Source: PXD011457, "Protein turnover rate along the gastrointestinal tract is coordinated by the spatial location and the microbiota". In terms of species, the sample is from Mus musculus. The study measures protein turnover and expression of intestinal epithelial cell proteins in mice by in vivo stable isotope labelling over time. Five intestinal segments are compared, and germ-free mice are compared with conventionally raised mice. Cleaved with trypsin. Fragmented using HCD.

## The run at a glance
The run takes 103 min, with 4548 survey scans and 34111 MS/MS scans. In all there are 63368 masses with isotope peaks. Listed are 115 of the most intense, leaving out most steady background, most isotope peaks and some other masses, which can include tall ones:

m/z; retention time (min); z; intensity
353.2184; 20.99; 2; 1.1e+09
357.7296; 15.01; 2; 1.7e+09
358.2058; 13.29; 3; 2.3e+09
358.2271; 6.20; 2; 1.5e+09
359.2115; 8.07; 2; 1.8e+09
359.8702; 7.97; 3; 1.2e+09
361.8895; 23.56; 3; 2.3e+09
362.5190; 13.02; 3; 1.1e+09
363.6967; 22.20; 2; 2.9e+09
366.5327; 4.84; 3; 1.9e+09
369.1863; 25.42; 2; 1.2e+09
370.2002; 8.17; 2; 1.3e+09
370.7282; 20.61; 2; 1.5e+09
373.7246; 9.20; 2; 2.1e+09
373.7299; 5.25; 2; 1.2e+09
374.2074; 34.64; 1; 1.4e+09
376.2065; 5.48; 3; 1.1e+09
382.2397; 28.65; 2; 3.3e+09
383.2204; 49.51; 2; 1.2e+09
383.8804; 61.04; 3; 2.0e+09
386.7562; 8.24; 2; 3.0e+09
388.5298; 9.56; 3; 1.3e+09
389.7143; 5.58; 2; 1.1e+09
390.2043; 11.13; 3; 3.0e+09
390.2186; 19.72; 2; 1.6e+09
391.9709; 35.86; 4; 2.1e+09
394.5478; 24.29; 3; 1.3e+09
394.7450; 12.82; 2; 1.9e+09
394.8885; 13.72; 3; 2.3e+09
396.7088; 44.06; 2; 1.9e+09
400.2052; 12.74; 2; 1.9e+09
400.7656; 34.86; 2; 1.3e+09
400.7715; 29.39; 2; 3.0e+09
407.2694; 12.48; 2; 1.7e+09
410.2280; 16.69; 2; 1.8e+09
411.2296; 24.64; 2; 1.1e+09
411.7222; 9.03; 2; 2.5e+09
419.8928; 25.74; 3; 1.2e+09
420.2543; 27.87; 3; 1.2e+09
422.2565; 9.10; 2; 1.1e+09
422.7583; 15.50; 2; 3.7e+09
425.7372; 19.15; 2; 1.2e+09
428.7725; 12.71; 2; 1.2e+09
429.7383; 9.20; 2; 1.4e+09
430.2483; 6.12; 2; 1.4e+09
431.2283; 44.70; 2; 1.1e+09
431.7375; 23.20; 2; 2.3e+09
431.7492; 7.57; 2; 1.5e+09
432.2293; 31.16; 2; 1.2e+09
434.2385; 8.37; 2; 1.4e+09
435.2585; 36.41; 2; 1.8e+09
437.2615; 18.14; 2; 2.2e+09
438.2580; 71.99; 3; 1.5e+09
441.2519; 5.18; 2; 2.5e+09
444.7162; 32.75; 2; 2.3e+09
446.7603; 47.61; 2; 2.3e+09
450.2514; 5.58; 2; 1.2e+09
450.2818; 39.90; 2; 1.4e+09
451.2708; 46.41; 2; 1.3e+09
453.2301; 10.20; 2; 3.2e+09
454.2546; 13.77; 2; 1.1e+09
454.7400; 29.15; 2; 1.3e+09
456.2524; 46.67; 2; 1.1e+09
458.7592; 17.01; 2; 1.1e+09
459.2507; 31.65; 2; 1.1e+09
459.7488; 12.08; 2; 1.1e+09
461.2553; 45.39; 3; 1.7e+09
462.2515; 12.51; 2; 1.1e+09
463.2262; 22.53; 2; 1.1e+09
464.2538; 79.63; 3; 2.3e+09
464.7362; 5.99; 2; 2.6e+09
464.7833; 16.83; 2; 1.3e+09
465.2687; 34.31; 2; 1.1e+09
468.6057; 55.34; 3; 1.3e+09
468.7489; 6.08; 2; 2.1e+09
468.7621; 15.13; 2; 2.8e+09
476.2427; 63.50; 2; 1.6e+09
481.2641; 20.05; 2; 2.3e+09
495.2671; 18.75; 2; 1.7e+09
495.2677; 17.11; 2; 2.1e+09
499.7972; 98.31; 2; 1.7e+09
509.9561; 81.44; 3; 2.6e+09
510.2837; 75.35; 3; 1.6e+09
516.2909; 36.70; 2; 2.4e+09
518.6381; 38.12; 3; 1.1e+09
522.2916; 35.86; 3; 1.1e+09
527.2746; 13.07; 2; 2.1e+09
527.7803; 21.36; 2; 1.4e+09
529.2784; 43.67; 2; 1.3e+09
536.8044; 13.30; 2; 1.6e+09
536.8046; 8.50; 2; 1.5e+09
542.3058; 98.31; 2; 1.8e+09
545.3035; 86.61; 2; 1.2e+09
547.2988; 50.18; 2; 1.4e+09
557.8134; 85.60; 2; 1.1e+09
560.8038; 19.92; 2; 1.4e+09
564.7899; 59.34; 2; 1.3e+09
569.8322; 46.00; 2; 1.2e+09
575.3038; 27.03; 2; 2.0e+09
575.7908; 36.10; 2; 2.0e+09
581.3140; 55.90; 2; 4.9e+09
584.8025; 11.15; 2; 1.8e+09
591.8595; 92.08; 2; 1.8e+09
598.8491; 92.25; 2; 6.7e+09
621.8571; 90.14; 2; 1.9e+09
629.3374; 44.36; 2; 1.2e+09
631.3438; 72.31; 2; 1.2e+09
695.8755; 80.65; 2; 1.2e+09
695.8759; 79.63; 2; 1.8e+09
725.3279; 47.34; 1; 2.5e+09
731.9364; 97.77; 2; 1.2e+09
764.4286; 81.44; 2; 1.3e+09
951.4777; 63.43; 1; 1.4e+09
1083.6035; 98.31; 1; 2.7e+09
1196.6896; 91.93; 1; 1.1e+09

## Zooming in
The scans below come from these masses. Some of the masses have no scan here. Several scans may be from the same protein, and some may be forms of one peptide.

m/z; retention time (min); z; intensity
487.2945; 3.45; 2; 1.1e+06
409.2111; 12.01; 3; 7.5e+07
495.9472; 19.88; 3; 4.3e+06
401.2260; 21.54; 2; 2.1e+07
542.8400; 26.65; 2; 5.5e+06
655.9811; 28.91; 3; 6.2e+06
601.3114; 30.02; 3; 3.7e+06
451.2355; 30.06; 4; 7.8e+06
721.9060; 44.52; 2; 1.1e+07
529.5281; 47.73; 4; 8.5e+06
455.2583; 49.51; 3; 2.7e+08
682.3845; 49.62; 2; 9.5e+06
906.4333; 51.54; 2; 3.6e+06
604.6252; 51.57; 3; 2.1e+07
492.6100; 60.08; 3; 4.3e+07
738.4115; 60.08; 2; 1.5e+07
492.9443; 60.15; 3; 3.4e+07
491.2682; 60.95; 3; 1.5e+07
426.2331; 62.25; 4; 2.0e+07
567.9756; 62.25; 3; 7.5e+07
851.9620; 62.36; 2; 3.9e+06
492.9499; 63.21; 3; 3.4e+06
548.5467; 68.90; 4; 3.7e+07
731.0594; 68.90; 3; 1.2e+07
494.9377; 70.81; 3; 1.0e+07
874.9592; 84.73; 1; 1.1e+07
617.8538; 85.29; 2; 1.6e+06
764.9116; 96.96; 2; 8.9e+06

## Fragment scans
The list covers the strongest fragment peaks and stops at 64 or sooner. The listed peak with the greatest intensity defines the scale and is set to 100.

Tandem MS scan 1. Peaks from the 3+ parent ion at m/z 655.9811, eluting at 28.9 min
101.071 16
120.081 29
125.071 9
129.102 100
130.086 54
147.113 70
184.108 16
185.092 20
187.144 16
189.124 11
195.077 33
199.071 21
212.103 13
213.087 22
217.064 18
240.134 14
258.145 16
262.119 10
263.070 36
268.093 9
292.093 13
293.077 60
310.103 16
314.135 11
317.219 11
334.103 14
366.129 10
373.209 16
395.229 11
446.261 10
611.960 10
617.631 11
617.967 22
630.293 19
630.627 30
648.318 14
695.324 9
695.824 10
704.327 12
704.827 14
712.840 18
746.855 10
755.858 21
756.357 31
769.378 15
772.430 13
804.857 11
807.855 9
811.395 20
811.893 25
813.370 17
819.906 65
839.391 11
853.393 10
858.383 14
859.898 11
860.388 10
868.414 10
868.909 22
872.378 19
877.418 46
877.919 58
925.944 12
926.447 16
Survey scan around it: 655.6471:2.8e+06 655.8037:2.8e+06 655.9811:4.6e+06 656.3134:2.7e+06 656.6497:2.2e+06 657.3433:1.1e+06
Rank 1: NPDTIEQC[+57.0215]RREGFSQK picked at isotope +1 (0.99)
Identified fragments:
101.071: imm(Q)
120.081: imm(F)
129.102: y1-H2O
130.086: y1-NH3
147.113: y1
184.108: a2
195.077: b2-NH3
212.103: b2
258.145: y2-NH3
310.103: b3-NH3
314.135: int PDT
617.631: y15(3+)
617.967: y15(3+) 13C
648.318: y10(2+)
704.327: y11-NH3(2+)
704.827: y11-NH3(2+) 13C
712.840: y11(2+)
769.378: y12(2+)
811.395: y13-NH3(2+)
811.893: y13-NH3(2+) 13C
819.906: y13(2+)
868.414: y14-H2O(2+)
868.909: y14-NH3(2+)
877.418: y14(2+)
877.919: y14(2+) 13C
925.944: y15(2+)
926.447: y15(2+) 13C

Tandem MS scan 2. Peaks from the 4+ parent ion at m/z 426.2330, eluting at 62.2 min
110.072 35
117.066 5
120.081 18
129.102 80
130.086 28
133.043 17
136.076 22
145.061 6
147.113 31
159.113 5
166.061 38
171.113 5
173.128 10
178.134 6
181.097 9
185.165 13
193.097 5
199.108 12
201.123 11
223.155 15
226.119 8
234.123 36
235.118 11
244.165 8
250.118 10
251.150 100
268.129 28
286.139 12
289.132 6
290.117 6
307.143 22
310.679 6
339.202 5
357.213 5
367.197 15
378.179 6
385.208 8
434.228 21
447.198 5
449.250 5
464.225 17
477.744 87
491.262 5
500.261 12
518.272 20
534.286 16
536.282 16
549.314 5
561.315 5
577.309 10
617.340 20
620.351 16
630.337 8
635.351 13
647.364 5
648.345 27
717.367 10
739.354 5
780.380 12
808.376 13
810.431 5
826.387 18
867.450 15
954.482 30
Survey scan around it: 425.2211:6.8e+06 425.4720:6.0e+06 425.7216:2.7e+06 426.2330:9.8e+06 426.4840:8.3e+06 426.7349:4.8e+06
Rank 1: IHPTSVISGYRLAC[+57.0215]K (0.99)
Identified fragments:
110.072: imm(H)
117.066: int SG-CO
129.102: y1-H2O
130.086: y1-NH3
133.043: imm(C(cam))
136.076: imm(Y)
145.061: int SG
147.113: y1
171.113: int PT-CO
173.128: int IS-CO
181.097: int PT-H2O
199.108: int PT
201.123: int IS
223.155: a2
235.118: int HP
251.150: b2
268.129: int PTS-H2O
286.139: int PTS
289.132: y2-H2O
290.117: y2-NH3
307.143: y2
357.213: int VISG
378.179: y3
385.208: int PTSV
434.228: y7(2+)
449.250: b4
464.225: int SGYR
477.744: y8(2+)
491.262: y4
518.272: b5-H2O
534.286: y9(2+)
536.282: b5
617.340: b6-H2O
630.337: y5-NH3
635.351: b6
647.364: y5
810.431: y6
867.450: y7
954.482: y8

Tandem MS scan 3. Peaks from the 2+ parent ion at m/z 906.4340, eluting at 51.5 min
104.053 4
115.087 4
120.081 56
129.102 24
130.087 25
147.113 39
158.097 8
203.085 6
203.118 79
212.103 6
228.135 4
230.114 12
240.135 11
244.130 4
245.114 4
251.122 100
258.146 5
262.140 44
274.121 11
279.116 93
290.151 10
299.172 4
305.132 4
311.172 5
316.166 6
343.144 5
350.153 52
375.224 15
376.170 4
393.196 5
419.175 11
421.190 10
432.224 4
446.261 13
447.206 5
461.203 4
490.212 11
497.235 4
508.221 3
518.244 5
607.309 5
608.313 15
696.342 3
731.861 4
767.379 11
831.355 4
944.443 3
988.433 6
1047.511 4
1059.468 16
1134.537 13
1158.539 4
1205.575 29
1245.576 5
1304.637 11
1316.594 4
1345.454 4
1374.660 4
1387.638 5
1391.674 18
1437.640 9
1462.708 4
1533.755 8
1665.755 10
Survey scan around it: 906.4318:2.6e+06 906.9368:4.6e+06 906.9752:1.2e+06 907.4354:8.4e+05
Rank 1: FMAASVASSNRDEALDK (0.99)
Identified fragments:
104.053: imm(M)
120.081: imm(F)
129.102: y1-H2O
130.087: y1-NH3
147.113: y1
203.085: int MA
212.103: int AAS-H2O
230.114: int AAS
240.135: int ASV-H2O
244.130: y2-H2O
245.114: y2-NH3
251.122: a2
258.146: int ASV
262.140: y2
274.121: int MAA
279.116: b2
350.153: b3
375.224: y3
393.196: a4
421.190: b4
446.261: y4
490.212: b5-H2O
508.221: b5
696.342: y13(2+)
731.861: y14(2+)
767.379: y15(2+)
1047.511: y9
1134.537: y10
1205.575: y11
1304.637: y12
1374.660: y13-NH3
1391.674: y13
1437.640: b14
1462.708: y14
1533.755: y15
1665.755: b16

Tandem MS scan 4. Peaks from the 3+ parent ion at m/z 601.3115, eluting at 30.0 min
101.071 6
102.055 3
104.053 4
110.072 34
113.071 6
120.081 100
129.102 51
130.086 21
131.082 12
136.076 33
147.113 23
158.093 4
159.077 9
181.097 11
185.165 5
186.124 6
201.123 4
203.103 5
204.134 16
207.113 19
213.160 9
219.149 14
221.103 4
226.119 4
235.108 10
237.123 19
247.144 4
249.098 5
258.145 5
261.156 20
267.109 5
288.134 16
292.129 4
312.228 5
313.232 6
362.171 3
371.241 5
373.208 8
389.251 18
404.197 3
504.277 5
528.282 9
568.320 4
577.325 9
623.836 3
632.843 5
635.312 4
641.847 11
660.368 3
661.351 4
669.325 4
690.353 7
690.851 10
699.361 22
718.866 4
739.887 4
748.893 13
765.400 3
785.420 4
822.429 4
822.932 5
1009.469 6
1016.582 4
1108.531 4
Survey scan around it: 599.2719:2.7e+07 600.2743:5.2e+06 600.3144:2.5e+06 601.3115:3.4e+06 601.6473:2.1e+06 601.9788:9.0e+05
Rank 1: ASFVDEHTVRGVDKGGK (0.99)
Identified fragments:
102.055: imm(E)
110.072: imm(H)
120.081: imm(F)
129.102: y1-H2O
130.086: y1-NH3
131.082: y3(2+)
147.113: y1
159.077: b2
186.124: y2-H2O
201.123: int TV
204.134: y2
207.113: int SF-CO
219.149: int FV-CO
235.108: int SF
247.144: int FV
249.098: int EH-H2O
261.156: y3
267.109: int EH
288.134: b3-H2O
362.171: int FVD
371.241: y4-H2O
389.251: y4
504.277: y5
568.320: y11-H2O(2+)
577.325: y11(2+)
632.843: y12-H2O(2+)
641.847: y12(2+)
660.368: y7
690.353: y13-H2O(2+)
690.851: y13-NH3(2+)
699.361: y13(2+)
739.887: y14-H2O(2+)
748.893: y14(2+)
822.429: y15(2+)
822.932: y15(2+) 13C
1016.582: y10

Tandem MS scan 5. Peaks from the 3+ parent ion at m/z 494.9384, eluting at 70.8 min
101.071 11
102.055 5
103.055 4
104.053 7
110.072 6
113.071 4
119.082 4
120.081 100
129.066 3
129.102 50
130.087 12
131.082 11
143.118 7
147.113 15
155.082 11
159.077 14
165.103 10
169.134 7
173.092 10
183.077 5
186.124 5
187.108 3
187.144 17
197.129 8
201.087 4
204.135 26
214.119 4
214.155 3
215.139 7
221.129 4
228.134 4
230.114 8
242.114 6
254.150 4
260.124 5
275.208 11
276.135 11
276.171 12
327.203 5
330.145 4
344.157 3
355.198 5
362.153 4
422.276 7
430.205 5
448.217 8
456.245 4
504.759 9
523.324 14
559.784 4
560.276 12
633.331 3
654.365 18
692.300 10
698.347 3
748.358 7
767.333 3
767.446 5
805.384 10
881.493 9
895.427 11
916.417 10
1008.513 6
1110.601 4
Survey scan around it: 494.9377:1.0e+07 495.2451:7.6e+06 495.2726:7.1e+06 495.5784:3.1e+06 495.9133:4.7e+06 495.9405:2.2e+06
Rank 1: TGTLTQNIMTFKK (0.99)
Identified fragments:
101.071: imm(Q)
104.053: imm(M)
120.081: imm(F)
129.102: y1-H2O
130.087: y1-NH3
131.082: a2
147.113: y1
159.077: b2
187.144: int TL-CO
197.129: int TL-H2O
215.139: int TL
228.134: int NI
230.114: int TQ
242.114: b3-H2O
260.124: b3
275.208: y2
276.171: int FK
344.157: int TQN
355.198: b4-H2O
422.276: y3
456.245: b5-H2O
523.324: y4
654.365: y5
698.347: b7-H2O
767.446: y6
881.493: y7
1110.601: y9
Probable co-eluting peptide: EAFQLFDRTGDGK (3+), giving b2 201.087, y2 204.135, y6 633.331, y7 748.358, y8 895.427, y9 1008.513

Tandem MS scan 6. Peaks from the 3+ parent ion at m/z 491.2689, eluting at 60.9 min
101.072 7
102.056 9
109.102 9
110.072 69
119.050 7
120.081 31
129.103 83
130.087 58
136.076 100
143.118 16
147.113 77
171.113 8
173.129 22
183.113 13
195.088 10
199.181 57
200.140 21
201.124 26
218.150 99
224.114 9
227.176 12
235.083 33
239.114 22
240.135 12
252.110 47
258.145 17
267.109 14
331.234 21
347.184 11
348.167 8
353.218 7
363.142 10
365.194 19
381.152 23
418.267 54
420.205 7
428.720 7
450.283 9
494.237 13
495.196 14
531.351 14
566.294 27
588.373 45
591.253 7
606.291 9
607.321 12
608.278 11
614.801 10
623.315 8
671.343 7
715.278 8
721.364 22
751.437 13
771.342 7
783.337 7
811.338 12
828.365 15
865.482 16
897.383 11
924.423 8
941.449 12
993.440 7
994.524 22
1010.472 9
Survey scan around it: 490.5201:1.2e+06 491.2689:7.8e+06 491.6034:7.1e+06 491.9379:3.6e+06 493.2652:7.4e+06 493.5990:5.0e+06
Rank 1: ILNHENYGLSIAK (0.99)
Identified fragments:
102.056: imm(E)
110.072: imm(H)
129.103: y1-H2O
130.087: y1-NH3
136.076: imm(Y)
143.118: int GL-CO
147.113: y1
171.113: int GL
199.181: a2
200.140: y2-H2O
201.124: y2-NH3
218.150: y2
224.114: int NH-CO
227.176: b2
239.114: int HE-CO
240.135: int GLS-H2O
252.110: int NH
258.145: int GLS
267.109: int HE
331.234: y3
363.142: int NHE-H2O
365.194: int LNH
381.152: int NHE
418.267: y4
494.237: int LNHE
495.196: int NHEN
531.351: y5
566.294: y10(2+)
588.373: y6
607.321: b5
614.801: y11-NH3(2+)
623.315: y11(2+)
671.343: y12-NH3(2+)
721.364: b6
751.437: y7
865.482: y8
924.423: b8-NH3
941.449: b8
994.524: y9

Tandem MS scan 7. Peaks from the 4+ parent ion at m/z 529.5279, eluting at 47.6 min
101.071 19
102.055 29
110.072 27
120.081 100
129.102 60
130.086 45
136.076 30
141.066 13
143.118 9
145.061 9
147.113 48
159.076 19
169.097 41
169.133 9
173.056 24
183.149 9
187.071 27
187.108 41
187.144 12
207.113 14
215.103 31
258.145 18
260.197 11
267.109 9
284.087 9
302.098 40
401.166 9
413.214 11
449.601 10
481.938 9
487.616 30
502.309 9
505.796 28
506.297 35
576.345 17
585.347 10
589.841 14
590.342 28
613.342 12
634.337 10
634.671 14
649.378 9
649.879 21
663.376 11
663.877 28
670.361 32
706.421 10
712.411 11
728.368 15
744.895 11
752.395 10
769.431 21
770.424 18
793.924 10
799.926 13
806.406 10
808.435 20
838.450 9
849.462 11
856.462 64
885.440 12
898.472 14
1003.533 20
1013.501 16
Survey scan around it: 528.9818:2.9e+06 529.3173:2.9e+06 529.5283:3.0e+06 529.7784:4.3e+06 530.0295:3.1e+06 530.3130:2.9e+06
Rank 1: VDGEVLRTNQFSVTRHEK (0.99)
Identified fragments:
101.071: imm(Q)
102.055: imm(E)
110.072: imm(H)
120.081: imm(F)
129.102: y1-H2O
130.086: y1-NH3
145.061: int DG-CO
147.113: y1
159.076: int GE-CO
173.056: int DG
187.071: int GE
187.108: a2
207.113: y3(2+)
215.103: b2
258.145: y2-H2O
267.109: int HE
284.087: int DGE-H2O
302.098: int DGE
401.166: b4
413.214: y3
634.337: y16(3+)
634.671: y16(3+) 13C
670.361: y5
752.395: b7-NH3
799.926: y13-NH3(2+)
808.435: y13(2+)
838.450: y7-H2O
849.462: y14-NH3(2+)
856.462: y7
1003.533: y8

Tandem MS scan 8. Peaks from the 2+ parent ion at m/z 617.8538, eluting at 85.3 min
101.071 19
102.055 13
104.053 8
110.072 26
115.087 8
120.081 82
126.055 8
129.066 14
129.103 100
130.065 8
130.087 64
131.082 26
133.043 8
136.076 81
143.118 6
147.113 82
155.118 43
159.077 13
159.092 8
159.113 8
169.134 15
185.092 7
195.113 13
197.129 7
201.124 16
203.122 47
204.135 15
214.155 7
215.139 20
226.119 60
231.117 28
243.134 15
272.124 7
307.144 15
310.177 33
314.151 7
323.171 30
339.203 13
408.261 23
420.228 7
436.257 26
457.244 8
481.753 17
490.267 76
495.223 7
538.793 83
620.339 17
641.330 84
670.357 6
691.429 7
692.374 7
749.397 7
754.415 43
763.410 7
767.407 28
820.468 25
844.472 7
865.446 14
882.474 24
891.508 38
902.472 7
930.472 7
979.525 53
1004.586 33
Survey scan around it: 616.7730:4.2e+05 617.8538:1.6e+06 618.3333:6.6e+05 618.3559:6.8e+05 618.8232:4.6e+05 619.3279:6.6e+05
Rank 1: VMLAEQLFRK (0.99)
Identified fragments:
101.071: imm(Q)
102.055: imm(E)
104.053: imm(M)
120.081: imm(F)
129.103: y1-H2O
130.087: y1-NH3
147.113: y1
203.122: a2
231.117: b2
691.429: y5
767.407: b7-H2O
820.468: y6
891.508: y7
1004.586: y8
Probable co-eluting peptide: SAPPQLPSFYK (2+), giving b2 159.077, y2 310.177, y3 457.244, y5 641.330, y6 754.415, y7 882.474, y8 979.525

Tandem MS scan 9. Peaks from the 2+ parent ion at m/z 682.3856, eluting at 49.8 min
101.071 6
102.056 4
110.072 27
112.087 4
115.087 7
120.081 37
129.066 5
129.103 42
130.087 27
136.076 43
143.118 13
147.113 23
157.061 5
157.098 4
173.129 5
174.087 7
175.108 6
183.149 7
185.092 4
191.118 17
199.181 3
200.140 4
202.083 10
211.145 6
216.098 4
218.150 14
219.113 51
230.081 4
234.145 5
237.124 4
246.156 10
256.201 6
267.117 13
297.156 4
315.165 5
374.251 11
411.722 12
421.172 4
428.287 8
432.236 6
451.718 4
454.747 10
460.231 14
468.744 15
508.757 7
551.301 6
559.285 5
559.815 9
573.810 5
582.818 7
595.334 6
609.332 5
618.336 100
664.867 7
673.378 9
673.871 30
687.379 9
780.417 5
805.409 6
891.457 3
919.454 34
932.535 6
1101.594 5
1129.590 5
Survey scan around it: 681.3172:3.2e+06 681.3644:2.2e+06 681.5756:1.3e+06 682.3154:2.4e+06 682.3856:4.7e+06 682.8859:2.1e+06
Rank 1: FAGRSFRNPLAK (0.99)
Identified fragments:
101.071: int AG-CO
112.087: imm(R-NH3)
120.081: imm(F)
129.066: int AG
129.103: y1-H2O
130.087: y1-NH3
147.113: y1
183.149: int PL-CO
191.118: a2
200.140: y2-H2O
211.145: int PL
218.150: y2
219.113: b2
411.722: b7(2+)
428.287: y4
432.236: b4
460.231: b8-NH3(2+)
468.744: b8(2+)
508.757: b9-NH3(2+)
573.810: b10(2+)
609.332: b11(2+)
673.378: prec-H2O(2+)
673.871: prec-NH3(2+)
805.409: b7-NH3
919.454: b8-NH3
932.535: y8
1129.590: b10-NH3

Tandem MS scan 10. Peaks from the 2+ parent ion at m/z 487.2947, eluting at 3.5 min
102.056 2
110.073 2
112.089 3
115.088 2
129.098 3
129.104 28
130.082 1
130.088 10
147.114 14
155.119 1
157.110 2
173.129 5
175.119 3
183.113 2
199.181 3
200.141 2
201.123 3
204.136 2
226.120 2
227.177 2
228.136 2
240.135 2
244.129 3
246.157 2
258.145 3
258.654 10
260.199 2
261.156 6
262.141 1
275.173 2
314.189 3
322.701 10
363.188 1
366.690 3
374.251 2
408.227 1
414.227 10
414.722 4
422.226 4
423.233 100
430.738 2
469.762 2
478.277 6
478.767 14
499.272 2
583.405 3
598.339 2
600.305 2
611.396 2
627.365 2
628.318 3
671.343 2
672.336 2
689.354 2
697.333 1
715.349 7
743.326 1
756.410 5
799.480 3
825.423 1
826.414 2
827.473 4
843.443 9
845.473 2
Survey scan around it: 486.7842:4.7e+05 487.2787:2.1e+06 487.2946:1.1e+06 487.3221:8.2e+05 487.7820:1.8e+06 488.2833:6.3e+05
Rank 1: RIAKAASEK (0.90)
Identified fragments:
102.056: imm(E)
112.089: imm(R-NH3)
129.104: y1-H2O
130.088: y1-NH3
147.114: y1
244.129: y5-H2O(2+)
258.145: y2-H2O
363.188: y3
583.405: a6
611.396: b6
799.480: y8-H2O
827.473: b8

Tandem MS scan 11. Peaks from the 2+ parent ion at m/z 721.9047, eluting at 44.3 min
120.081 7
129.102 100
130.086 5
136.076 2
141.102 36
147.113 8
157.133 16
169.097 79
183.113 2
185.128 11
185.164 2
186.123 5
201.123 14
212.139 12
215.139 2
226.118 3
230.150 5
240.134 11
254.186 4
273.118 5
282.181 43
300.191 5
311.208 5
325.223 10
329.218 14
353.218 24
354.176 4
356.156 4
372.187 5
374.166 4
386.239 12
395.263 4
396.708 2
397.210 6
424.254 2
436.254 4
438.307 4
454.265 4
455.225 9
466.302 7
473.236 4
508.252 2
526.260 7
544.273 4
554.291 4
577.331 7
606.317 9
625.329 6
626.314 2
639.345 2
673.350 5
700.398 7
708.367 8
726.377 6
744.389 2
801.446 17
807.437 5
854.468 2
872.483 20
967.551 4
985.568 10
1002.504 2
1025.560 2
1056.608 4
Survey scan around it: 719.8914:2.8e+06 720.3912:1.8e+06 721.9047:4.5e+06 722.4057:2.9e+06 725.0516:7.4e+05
Rank 1: not identified

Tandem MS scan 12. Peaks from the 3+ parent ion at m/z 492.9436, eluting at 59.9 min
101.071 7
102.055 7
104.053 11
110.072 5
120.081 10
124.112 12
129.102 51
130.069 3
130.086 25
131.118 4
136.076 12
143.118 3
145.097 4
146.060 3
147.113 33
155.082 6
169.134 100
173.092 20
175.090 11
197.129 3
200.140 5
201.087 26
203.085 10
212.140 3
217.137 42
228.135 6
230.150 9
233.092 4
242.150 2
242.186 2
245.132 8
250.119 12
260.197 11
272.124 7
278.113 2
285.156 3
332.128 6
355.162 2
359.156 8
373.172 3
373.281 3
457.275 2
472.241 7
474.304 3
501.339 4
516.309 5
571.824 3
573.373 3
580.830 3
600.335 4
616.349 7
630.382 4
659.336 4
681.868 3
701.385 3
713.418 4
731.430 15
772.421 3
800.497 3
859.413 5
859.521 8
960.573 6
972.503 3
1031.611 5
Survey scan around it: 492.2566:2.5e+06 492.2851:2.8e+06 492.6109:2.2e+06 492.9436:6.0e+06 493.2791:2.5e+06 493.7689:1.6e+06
Rank 1: LMAEATKTEQLIK picked at isotope +1 (0.99)
Identified fragments:
101.071: imm(Q)
102.055: imm(E)
104.053: imm(M)
129.102: y1-H2O
130.086: y1-NH3
147.113: y1
217.137: a2
242.186: y2-H2O
245.132: b2
260.197: y2
272.124: int AEA
332.128: int MAE
359.156: int TEQ
373.172: int AEAT
373.281: y3
472.241: int TEQL
501.339: y4
516.309: y9(2+)
571.824: y10-H2O(2+)
580.830: y10(2+)
616.349: y11(2+)
630.382: y5
681.868: y12(2+)
713.418: y6-H2O
731.430: y6
859.521: y7
960.573: y8
1031.611: y9

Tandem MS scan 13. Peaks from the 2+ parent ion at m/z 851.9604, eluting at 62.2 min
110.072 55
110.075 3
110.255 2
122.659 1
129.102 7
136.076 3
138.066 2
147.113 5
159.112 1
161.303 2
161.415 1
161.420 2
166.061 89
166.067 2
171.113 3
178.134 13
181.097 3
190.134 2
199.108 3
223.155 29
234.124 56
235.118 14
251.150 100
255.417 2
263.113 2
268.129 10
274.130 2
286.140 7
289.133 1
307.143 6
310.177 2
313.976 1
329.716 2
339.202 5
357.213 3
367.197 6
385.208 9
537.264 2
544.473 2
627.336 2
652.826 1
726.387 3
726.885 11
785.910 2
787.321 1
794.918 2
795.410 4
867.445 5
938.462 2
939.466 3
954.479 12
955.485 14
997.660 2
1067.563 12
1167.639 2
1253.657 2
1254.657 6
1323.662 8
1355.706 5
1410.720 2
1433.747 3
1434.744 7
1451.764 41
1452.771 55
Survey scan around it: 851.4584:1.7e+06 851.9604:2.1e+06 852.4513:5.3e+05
Rank 1: IHPTSVISGYRLAC[+57.0215]K picked at isotope +1 (0.99)
Identified fragments:
110.072: imm(H)
129.102: y1-H2O
136.076: imm(Y)
147.113: y1
171.113: int PT-CO
181.097: int PT-H2O
199.108: int PT
223.155: a2
235.118: int HP
251.150: b2
268.129: int PTS-H2O
286.140: int PTS
289.133: y2-H2O
307.143: y2
357.213: int VISG
385.208: int PTSV
627.336: y11(2+)
726.387: y13(2+)
726.885: y13(2+) 13C
785.910: y14-H2O(2+)
794.918: y14(2+)
867.445: y7
954.479: y8
955.485: y8 13C
1067.563: y9
1253.657: y11
1254.657: y11 13C
1433.747: y13-H2O
1434.744: y13-NH3
1451.764: y13
1452.771: y13 13C

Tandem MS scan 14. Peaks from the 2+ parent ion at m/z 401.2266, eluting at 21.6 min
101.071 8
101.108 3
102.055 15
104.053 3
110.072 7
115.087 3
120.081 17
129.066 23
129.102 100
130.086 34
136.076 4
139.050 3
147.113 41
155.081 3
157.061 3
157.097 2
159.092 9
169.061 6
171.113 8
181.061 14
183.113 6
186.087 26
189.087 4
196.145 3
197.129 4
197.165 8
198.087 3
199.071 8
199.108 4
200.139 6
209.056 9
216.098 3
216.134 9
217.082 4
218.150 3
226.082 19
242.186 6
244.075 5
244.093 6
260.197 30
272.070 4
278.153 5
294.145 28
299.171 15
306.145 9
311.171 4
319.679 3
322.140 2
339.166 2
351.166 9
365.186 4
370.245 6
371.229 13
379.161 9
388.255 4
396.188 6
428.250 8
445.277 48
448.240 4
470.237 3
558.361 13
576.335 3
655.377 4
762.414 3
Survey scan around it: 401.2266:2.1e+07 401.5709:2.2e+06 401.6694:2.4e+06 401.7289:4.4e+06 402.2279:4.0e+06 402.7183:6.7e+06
Rank 1: ENLGQLK (0.95)
Identified fragments:
101.071: imm(Q)
101.108: imm(K)
102.055: a1
129.102: y1-H2O
130.086: y1-NH3
147.113: y1
216.098: a2
226.082: b2-H2O
242.186: y2-H2O
244.093: b2
260.197: y2
299.171: int LGQ
339.166: b3-H2O
370.245: y3-H2O
371.229: y3-NH3
388.255: y3
396.188: b4-H2O
428.250: y4-NH3
445.277: y4
558.361: y5
655.377: y6-NH3

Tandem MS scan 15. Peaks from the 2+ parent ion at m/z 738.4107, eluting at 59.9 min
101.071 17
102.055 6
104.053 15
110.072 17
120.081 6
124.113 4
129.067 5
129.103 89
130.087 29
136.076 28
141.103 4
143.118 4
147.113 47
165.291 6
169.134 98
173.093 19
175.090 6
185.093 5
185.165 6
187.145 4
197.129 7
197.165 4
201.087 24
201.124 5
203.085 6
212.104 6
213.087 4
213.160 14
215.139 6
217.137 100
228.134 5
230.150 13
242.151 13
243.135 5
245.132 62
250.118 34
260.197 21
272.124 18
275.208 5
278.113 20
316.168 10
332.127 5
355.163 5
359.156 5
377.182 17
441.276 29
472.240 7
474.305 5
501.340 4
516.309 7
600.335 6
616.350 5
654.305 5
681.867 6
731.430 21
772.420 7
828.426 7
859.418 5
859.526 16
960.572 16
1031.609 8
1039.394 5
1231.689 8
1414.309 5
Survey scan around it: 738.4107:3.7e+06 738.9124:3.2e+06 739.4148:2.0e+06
Rank 1: LMAEATKTEQLIK (0.99)
Identified fragments:
101.071: imm(Q)
102.055: imm(E)
104.053: imm(M)
129.103: y1-H2O
130.087: y1-NH3
147.113: y1
217.137: a2
245.132: b2
260.197: y2
272.124: int AEA
316.168: b3
332.127: int MAE
359.156: int TEQ
472.240: int TEQL
501.340: y4
516.309: y9(2+)
616.350: y11(2+)
681.867: y12(2+)
731.430: y6
828.426: b8-H2O
859.526: y7
960.572: y8
1031.609: y9
1231.689: y11

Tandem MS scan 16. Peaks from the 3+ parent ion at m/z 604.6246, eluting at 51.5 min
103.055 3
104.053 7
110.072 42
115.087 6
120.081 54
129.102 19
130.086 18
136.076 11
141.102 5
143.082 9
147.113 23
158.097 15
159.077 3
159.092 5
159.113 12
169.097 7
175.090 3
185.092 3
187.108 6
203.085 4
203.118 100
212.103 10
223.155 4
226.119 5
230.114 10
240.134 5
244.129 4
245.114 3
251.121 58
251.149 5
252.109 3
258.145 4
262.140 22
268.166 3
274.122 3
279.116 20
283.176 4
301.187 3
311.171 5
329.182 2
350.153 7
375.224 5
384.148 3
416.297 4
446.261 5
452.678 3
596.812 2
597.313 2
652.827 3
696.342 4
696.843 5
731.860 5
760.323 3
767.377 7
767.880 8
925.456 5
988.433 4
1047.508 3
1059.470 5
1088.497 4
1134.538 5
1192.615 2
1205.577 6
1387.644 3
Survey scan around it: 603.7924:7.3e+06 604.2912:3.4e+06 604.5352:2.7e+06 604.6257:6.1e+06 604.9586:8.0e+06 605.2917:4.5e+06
Same neutral mass as scan 3, in a different charge state and at about the same time. Recurring here: that scan's y3, y4, y9, y10, y11, y13(2+), y14(2+) and y15(2+).
Rank 1: FMAASVASSNRDEALDK (0.99)
Identified fragments:
104.053: imm(M)
115.087: int AA-CO
120.081: imm(F)
129.102: y1-H2O
130.086: y1-NH3
143.082: int AA
147.113: y1
159.077: int AS
159.113: int SV-CO
169.097: int SV-H2O
175.090: int MA-CO
187.108: int SV
203.085: int MA
212.103: int AAS-H2O
230.114: int AAS
240.134: int ASV-H2O
244.129: y2-H2O
245.114: y2-NH3
251.121: a2
258.145: int ASV
262.140: y2
274.122: int MAA
279.116: b2
329.182: int AASV
350.153: b3
375.224: y3
446.261: y4
652.827: y12(2+)
696.342: y13(2+)
696.843: y13(2+) 13C
731.860: y14(2+)
767.377: y15(2+)
767.880: y15(2+) 13C
1047.508: y9
1134.538: y10
1205.577: y11

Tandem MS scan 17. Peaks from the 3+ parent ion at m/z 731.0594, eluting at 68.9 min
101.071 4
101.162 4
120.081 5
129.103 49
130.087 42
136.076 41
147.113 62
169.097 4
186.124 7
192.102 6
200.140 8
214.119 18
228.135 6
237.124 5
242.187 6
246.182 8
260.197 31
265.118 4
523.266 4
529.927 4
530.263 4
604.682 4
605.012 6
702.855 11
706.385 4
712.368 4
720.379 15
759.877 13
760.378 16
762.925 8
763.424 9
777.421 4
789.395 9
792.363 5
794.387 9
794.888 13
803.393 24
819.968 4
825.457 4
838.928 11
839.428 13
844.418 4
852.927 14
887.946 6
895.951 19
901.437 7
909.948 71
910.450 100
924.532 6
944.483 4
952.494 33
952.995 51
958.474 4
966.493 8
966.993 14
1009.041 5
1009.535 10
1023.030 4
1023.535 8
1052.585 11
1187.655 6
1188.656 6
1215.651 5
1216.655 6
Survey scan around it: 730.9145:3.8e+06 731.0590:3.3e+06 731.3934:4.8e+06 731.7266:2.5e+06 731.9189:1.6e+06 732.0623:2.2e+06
Rank 1: YTDARGQPRYPVNSVNILK (0.99)
Identified fragments:
101.071: imm(Q)
129.103: y1-H2O
130.087: y1-NH3
136.076: imm(Y)
147.113: y1
200.140: int NI-CO
228.135: int NI
237.124: a2
242.187: y2-H2O
260.197: y2
265.118: b2
523.266: b9(2+)
604.682: y16(3+)
605.012: y16(3+) 13C
702.855: b12(2+)
759.877: b13(2+)
760.378: b13(2+) 13C
792.363: b7
794.387: b14-H2O(2+)
794.888: b14-H2O(2+) 13C
803.393: b14(2+)
844.418: b15-NH3(2+)
852.927: b15(2+)
901.437: b16-NH3(2+)
909.948: b16(2+)
910.450: b16(2+) 13C
966.493: b17(2+)
966.993: b17(2+) 13C
1023.030: b18(2+)
1023.535: b18(2+) 13C
Probable co-eluting peptide: VNVNERLVQYVK (2+), giving b2 214.119, y2 246.182, b7 825.457, b8 924.532, b9 1052.585, b10 1215.651

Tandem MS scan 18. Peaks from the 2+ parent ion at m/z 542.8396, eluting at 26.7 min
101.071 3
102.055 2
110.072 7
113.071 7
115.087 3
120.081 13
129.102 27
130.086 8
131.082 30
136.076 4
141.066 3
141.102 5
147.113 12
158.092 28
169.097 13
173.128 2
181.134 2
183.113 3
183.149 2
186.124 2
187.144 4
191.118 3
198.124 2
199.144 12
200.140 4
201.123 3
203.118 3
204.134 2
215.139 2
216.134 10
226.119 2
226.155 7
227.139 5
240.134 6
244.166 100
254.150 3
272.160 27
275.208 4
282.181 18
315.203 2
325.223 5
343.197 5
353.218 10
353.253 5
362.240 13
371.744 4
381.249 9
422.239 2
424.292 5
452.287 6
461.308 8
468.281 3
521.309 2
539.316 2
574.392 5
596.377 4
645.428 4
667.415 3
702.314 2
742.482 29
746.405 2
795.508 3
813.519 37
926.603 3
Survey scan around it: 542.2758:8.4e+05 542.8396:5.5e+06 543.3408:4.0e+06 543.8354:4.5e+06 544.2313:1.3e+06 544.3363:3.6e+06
Rank 1: [+57.0215]-TIAPALVSKK (0.75)
Identified fragments:
129.102: y1-H2O
130.086: y1-NH3
131.082: a1
141.102: int AP-CO
147.113: y1
169.097: int AP
198.124: int SK-H2O
216.134: int SK
240.134: int APA
244.166: a2
254.150: b2-H2O
272.160: b2
275.208: y2
282.181: int IAP
315.203: a3
343.197: b3
353.218: int IAPA
362.240: y3
371.744: y7(2+)
381.249: int PALV
422.239: b4-H2O
461.308: y4
468.281: int PALVS
574.392: y5
596.377: int PALVSK
645.428: y6
742.482: y7
795.508: y8-H2O
813.519: y8
926.603: y9

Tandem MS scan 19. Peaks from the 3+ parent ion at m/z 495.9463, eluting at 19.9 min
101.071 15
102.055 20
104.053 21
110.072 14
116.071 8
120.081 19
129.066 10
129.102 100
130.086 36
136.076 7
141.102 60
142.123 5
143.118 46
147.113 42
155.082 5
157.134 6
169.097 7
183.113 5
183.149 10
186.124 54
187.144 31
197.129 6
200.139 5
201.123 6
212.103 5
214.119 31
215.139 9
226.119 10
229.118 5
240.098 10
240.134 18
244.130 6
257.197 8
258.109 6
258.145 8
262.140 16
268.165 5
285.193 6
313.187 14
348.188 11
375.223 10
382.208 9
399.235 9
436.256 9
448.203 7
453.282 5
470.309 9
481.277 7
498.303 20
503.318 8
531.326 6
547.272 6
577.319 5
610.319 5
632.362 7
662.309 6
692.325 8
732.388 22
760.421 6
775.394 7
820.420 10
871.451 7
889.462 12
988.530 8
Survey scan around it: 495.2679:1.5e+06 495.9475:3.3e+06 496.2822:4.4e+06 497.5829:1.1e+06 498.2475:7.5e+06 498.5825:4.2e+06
Rank 1: [+57.0215]-KVNVVEQEKIDK (0.80); else K[+57.0215]VNVVEQEKIDK (0.10)
Same sequence; the site is what is uncertain.
Identified fragments for the first candidate:
101.071: imm(Q)
102.055: imm(E)
129.102: y1-H2O
130.086: y1-NH3
147.113: y1
186.124: b1
244.130: y2-H2O
257.197: a2
262.140: y2
268.165: b2-NH3
285.193: b2
313.187: int VNV
375.223: y3
382.208: b3-NH3
399.235: b3
470.309: a4
481.277: b4-NH3
498.303: b4
503.318: y4
632.362: y5
760.421: y6
871.451: y7-H2O
889.462: y7
988.530: y8

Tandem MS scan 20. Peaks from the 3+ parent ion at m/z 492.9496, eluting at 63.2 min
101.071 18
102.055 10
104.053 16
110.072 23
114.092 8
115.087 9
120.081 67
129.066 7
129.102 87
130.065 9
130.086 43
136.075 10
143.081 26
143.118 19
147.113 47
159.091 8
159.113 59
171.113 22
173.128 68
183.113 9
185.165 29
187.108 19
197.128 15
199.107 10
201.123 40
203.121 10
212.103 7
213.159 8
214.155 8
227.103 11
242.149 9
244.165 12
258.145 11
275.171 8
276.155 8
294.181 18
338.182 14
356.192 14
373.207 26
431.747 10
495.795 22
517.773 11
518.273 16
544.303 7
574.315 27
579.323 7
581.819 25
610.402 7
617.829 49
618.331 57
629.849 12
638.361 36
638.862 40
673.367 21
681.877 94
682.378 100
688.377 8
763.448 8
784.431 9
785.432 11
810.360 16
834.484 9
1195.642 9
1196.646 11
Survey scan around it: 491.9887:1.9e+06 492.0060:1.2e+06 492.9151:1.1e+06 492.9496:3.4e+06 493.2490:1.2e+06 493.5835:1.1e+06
Rank 1: ISLGDRAAIFREK picked at isotope +1 (0.99)
Identified fragments:
102.055: imm(E)
120.081: imm(F)
129.102: y1-H2O
130.086: y1-NH3
147.113: y1
173.128: a2
183.113: b2-H2O
201.123: b2
258.145: y2-H2O
276.155: y2
495.795: y8(2+)
544.303: y9-H2O(2+)
579.323: y4
581.819: y10(2+)
629.849: y11-NH3(2+)
638.361: y11(2+)
638.862: y11(2+) 13C
673.367: y12-NH3(2+)
681.877: y12(2+)
682.378: y12(2+) 13C
763.448: y6
784.431: b8
785.432: b8 13C
834.484: y7

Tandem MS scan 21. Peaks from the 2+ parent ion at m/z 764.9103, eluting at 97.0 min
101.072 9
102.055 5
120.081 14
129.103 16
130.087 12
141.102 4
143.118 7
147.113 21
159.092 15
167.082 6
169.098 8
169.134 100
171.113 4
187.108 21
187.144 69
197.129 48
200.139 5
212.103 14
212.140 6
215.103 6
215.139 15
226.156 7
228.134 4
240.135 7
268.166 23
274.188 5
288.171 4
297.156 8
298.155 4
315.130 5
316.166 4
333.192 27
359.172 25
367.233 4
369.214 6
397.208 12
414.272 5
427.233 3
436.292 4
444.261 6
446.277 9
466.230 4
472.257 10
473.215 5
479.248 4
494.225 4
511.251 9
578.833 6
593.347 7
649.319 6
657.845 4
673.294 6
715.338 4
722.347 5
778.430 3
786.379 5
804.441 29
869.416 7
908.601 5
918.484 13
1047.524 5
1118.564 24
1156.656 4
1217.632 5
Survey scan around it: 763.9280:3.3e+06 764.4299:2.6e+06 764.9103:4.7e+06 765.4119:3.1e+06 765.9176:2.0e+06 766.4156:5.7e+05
Rank 1: TIPVAENPNFIWK (0.99)
Identified fragments:
102.055: imm(E)
120.081: imm(F)
129.103: y1-H2O
130.087: y1-NH3
143.118: int VA-CO
147.113: y1
159.092: imm(W)
171.113: int VA
187.144: a2
197.129: b2-H2O
212.103: int NP
215.139: b2
268.166: int PVA
315.130: int AEN
316.166: y2-NH3
333.192: y2
359.172: int PNF
397.208: int PVAE
446.277: y3
472.257: int PNFI
473.215: int NPNF
511.251: int PVAEN
593.347: y4
657.845: y11(2+)
804.441: y6
918.484: y7
1047.524: y8
1118.564: y9
1217.632: y10

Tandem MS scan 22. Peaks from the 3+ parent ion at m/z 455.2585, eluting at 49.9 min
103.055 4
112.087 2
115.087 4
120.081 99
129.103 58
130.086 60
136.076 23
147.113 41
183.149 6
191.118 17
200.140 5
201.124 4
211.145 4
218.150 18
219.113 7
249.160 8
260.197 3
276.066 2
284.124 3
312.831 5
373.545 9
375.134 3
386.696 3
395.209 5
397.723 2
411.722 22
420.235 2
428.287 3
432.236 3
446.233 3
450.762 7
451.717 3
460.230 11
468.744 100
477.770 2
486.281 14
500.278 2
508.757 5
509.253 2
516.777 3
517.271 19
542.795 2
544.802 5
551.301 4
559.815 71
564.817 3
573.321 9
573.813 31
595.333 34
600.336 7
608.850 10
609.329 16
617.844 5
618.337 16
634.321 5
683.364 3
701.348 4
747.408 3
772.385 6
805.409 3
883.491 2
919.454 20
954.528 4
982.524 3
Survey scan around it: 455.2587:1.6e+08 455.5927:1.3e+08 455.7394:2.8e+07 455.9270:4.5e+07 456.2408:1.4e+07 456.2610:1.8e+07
The same neutral mass as scan 9, at another charge and at about the same time. Shared peaks include that scan's b4, b7(2+), b8(2+), b10(2+), b11(2+), y1, y2 and y4.
Rank 1: FAGRSFRNPLAK (0.99)
Identified fragments:
112.087: imm(R-NH3)
120.081: imm(F)
129.103: y1-H2O
130.086: y1-NH3
147.113: y1
183.149: int PL-CO
191.118: a2
200.140: y2-H2O
201.124: y2-NH3
211.145: int PL
218.150: y2
219.113: b2
411.722: b7(2+)
428.287: y4
432.236: b4
460.230: b8-NH3(2+)
468.744: b8(2+)
508.757: b9-NH3(2+)
517.271: b9(2+)
573.813: b10(2+)
608.850: y11(2+)
609.329: b11(2+)
805.409: b7-NH3
919.454: b8-NH3

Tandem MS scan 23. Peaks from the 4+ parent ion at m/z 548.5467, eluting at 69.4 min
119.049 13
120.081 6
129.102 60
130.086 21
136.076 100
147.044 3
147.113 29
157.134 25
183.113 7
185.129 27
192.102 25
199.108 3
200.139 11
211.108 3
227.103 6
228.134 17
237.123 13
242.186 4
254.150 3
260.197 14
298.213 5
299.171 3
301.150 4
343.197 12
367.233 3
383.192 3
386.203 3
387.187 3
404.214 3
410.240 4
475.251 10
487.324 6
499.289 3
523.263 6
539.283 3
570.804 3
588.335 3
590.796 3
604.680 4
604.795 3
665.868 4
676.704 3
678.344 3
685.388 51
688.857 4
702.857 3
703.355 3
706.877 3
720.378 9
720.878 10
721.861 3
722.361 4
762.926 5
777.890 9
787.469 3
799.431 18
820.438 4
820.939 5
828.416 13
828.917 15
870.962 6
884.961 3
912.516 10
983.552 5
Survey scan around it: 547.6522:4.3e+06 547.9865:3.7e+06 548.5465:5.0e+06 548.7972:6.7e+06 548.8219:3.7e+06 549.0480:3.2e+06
The same neutral mass as scan 17, in a different charge state and at about the same time. Shared peaks include that scan's b9(2+), b12(2+), y1, y2 and y16(3+).
Rank 1: YTDARGQPRYPVNSVNILK (0.90)
Identified fragments:
129.102: y1-H2O
130.086: y1-NH3
136.076: imm(Y)
147.113: y1
237.123: a2
242.186: y2-H2O
260.197: y2
301.150: int VNS
487.324: y4
523.263: b9(2+)
604.680: y16(3+)
604.795: b10(2+)
676.704: y18(3+)
702.857: b12(2+)
703.355: b12(2+) 13C
787.469: y7

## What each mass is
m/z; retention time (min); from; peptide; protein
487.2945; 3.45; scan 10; RIAKAASEK; Eno1
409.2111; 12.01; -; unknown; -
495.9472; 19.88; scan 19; [+57.0215]-KVNVVEQEKIDK (site uncertain); Eno1
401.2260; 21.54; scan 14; ENLGQLK; Ifih1
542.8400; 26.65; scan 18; [+57.0215]-TIAPALVSKK (uncertain); Eno1, if the peptide is right
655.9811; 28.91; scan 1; NPDTIEQC[+57.0215]RREGFSQK picked at isotope +1; Ergic3
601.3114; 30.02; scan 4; ASFVDEHTVRGVDKGGK; Txnrd2
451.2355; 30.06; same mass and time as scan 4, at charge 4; ASFVDEHTVRGVDKGGK; Txnrd2
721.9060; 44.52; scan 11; unknown; -
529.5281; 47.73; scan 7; VDGEVLRTNQFSVTRHEK; Ergic3
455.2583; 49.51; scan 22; FAGRSFRNPLAK; Eno1
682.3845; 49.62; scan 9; FAGRSFRNPLAK; Eno1
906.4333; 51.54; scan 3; FMAASVASSNRDEALDK; Atp8b1
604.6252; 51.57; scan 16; FMAASVASSNRDEALDK; Atp8b1
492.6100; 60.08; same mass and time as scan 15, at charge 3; LMAEATKTEQLIK; Fmo4
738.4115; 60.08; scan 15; LMAEATKTEQLIK; Fmo4
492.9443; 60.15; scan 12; LMAEATKTEQLIK picked at isotope +1; Fmo4
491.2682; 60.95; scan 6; ILNHENYGLSIAK; Fmo4
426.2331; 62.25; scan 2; IHPTSVISGYRLAC[+57.0215]K; Tcp1
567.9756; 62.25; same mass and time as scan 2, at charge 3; IHPTSVISGYRLAC[+57.0215]K; Tcp1
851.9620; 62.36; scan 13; IHPTSVISGYRLAC[+57.0215]K picked at isotope +1; Tcp1
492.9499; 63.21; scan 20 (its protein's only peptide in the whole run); ISLGDRAAIFREK picked at isotope +1; Col6a2 (rests on one peptide)
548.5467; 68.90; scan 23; YTDARGQPRYPVNSVNILK; Tcp1
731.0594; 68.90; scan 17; YTDARGQPRYPVNSVNILK; Tcp1
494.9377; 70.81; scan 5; TGTLTQNIMTFKK; Atp8b1 (or a close relative)
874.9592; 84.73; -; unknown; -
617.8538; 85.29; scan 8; VMLAEQLFRK; Ifih1
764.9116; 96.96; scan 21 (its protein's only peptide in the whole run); TIPVAENPNFIWK; Gucy2c (rests on one peptide)

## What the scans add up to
- Scans 1 and 7: 2 peptides of Endoplasmic reticulum-Golgi intermediate compartment protein 3 (Ergic3, Q9CQE7). These scans cover residues 175-190 and 290-307 of its 383 residues.
- Scans 2, 13, 17 and 23: 2 peptides of T-complex protein 1 subunit alpha (Tcp1, P11983). These scans cover residues 112-126 and 181-199 of its 556 residues.
- Scans 3, 5 and 16: 2 peptides of Phospholipid-transporting ATPase IC (Atp8b1, Q148W0). These scans cover residues 456-468 and 673-689 of its 1251 residues. 1 of the peptides could also come from a close relative.
- Scans 6, 12 and 15: 2 peptides of Dimethylaniline monooxygenase [N-oxide-forming] 4 (Fmo4, Q8VHG0). These scans cover residues 262-274 and 403-415 of its 560 residues.
- Scans 8 and 14: 2 peptides of Interferon-induced helicase C domain-containing protein 1 (Ifih1, Q8R5F7). These scans cover residues 367-376 and 524-530 of its 1025 residues.
- Scans 9, 10, 19 and 22: 3 peptides of Alpha-enolase (Eno1, P17182). These scans cover residues 81-92, 327-335 and 423-434 of its 434 residues. Scan 18 may belong here too.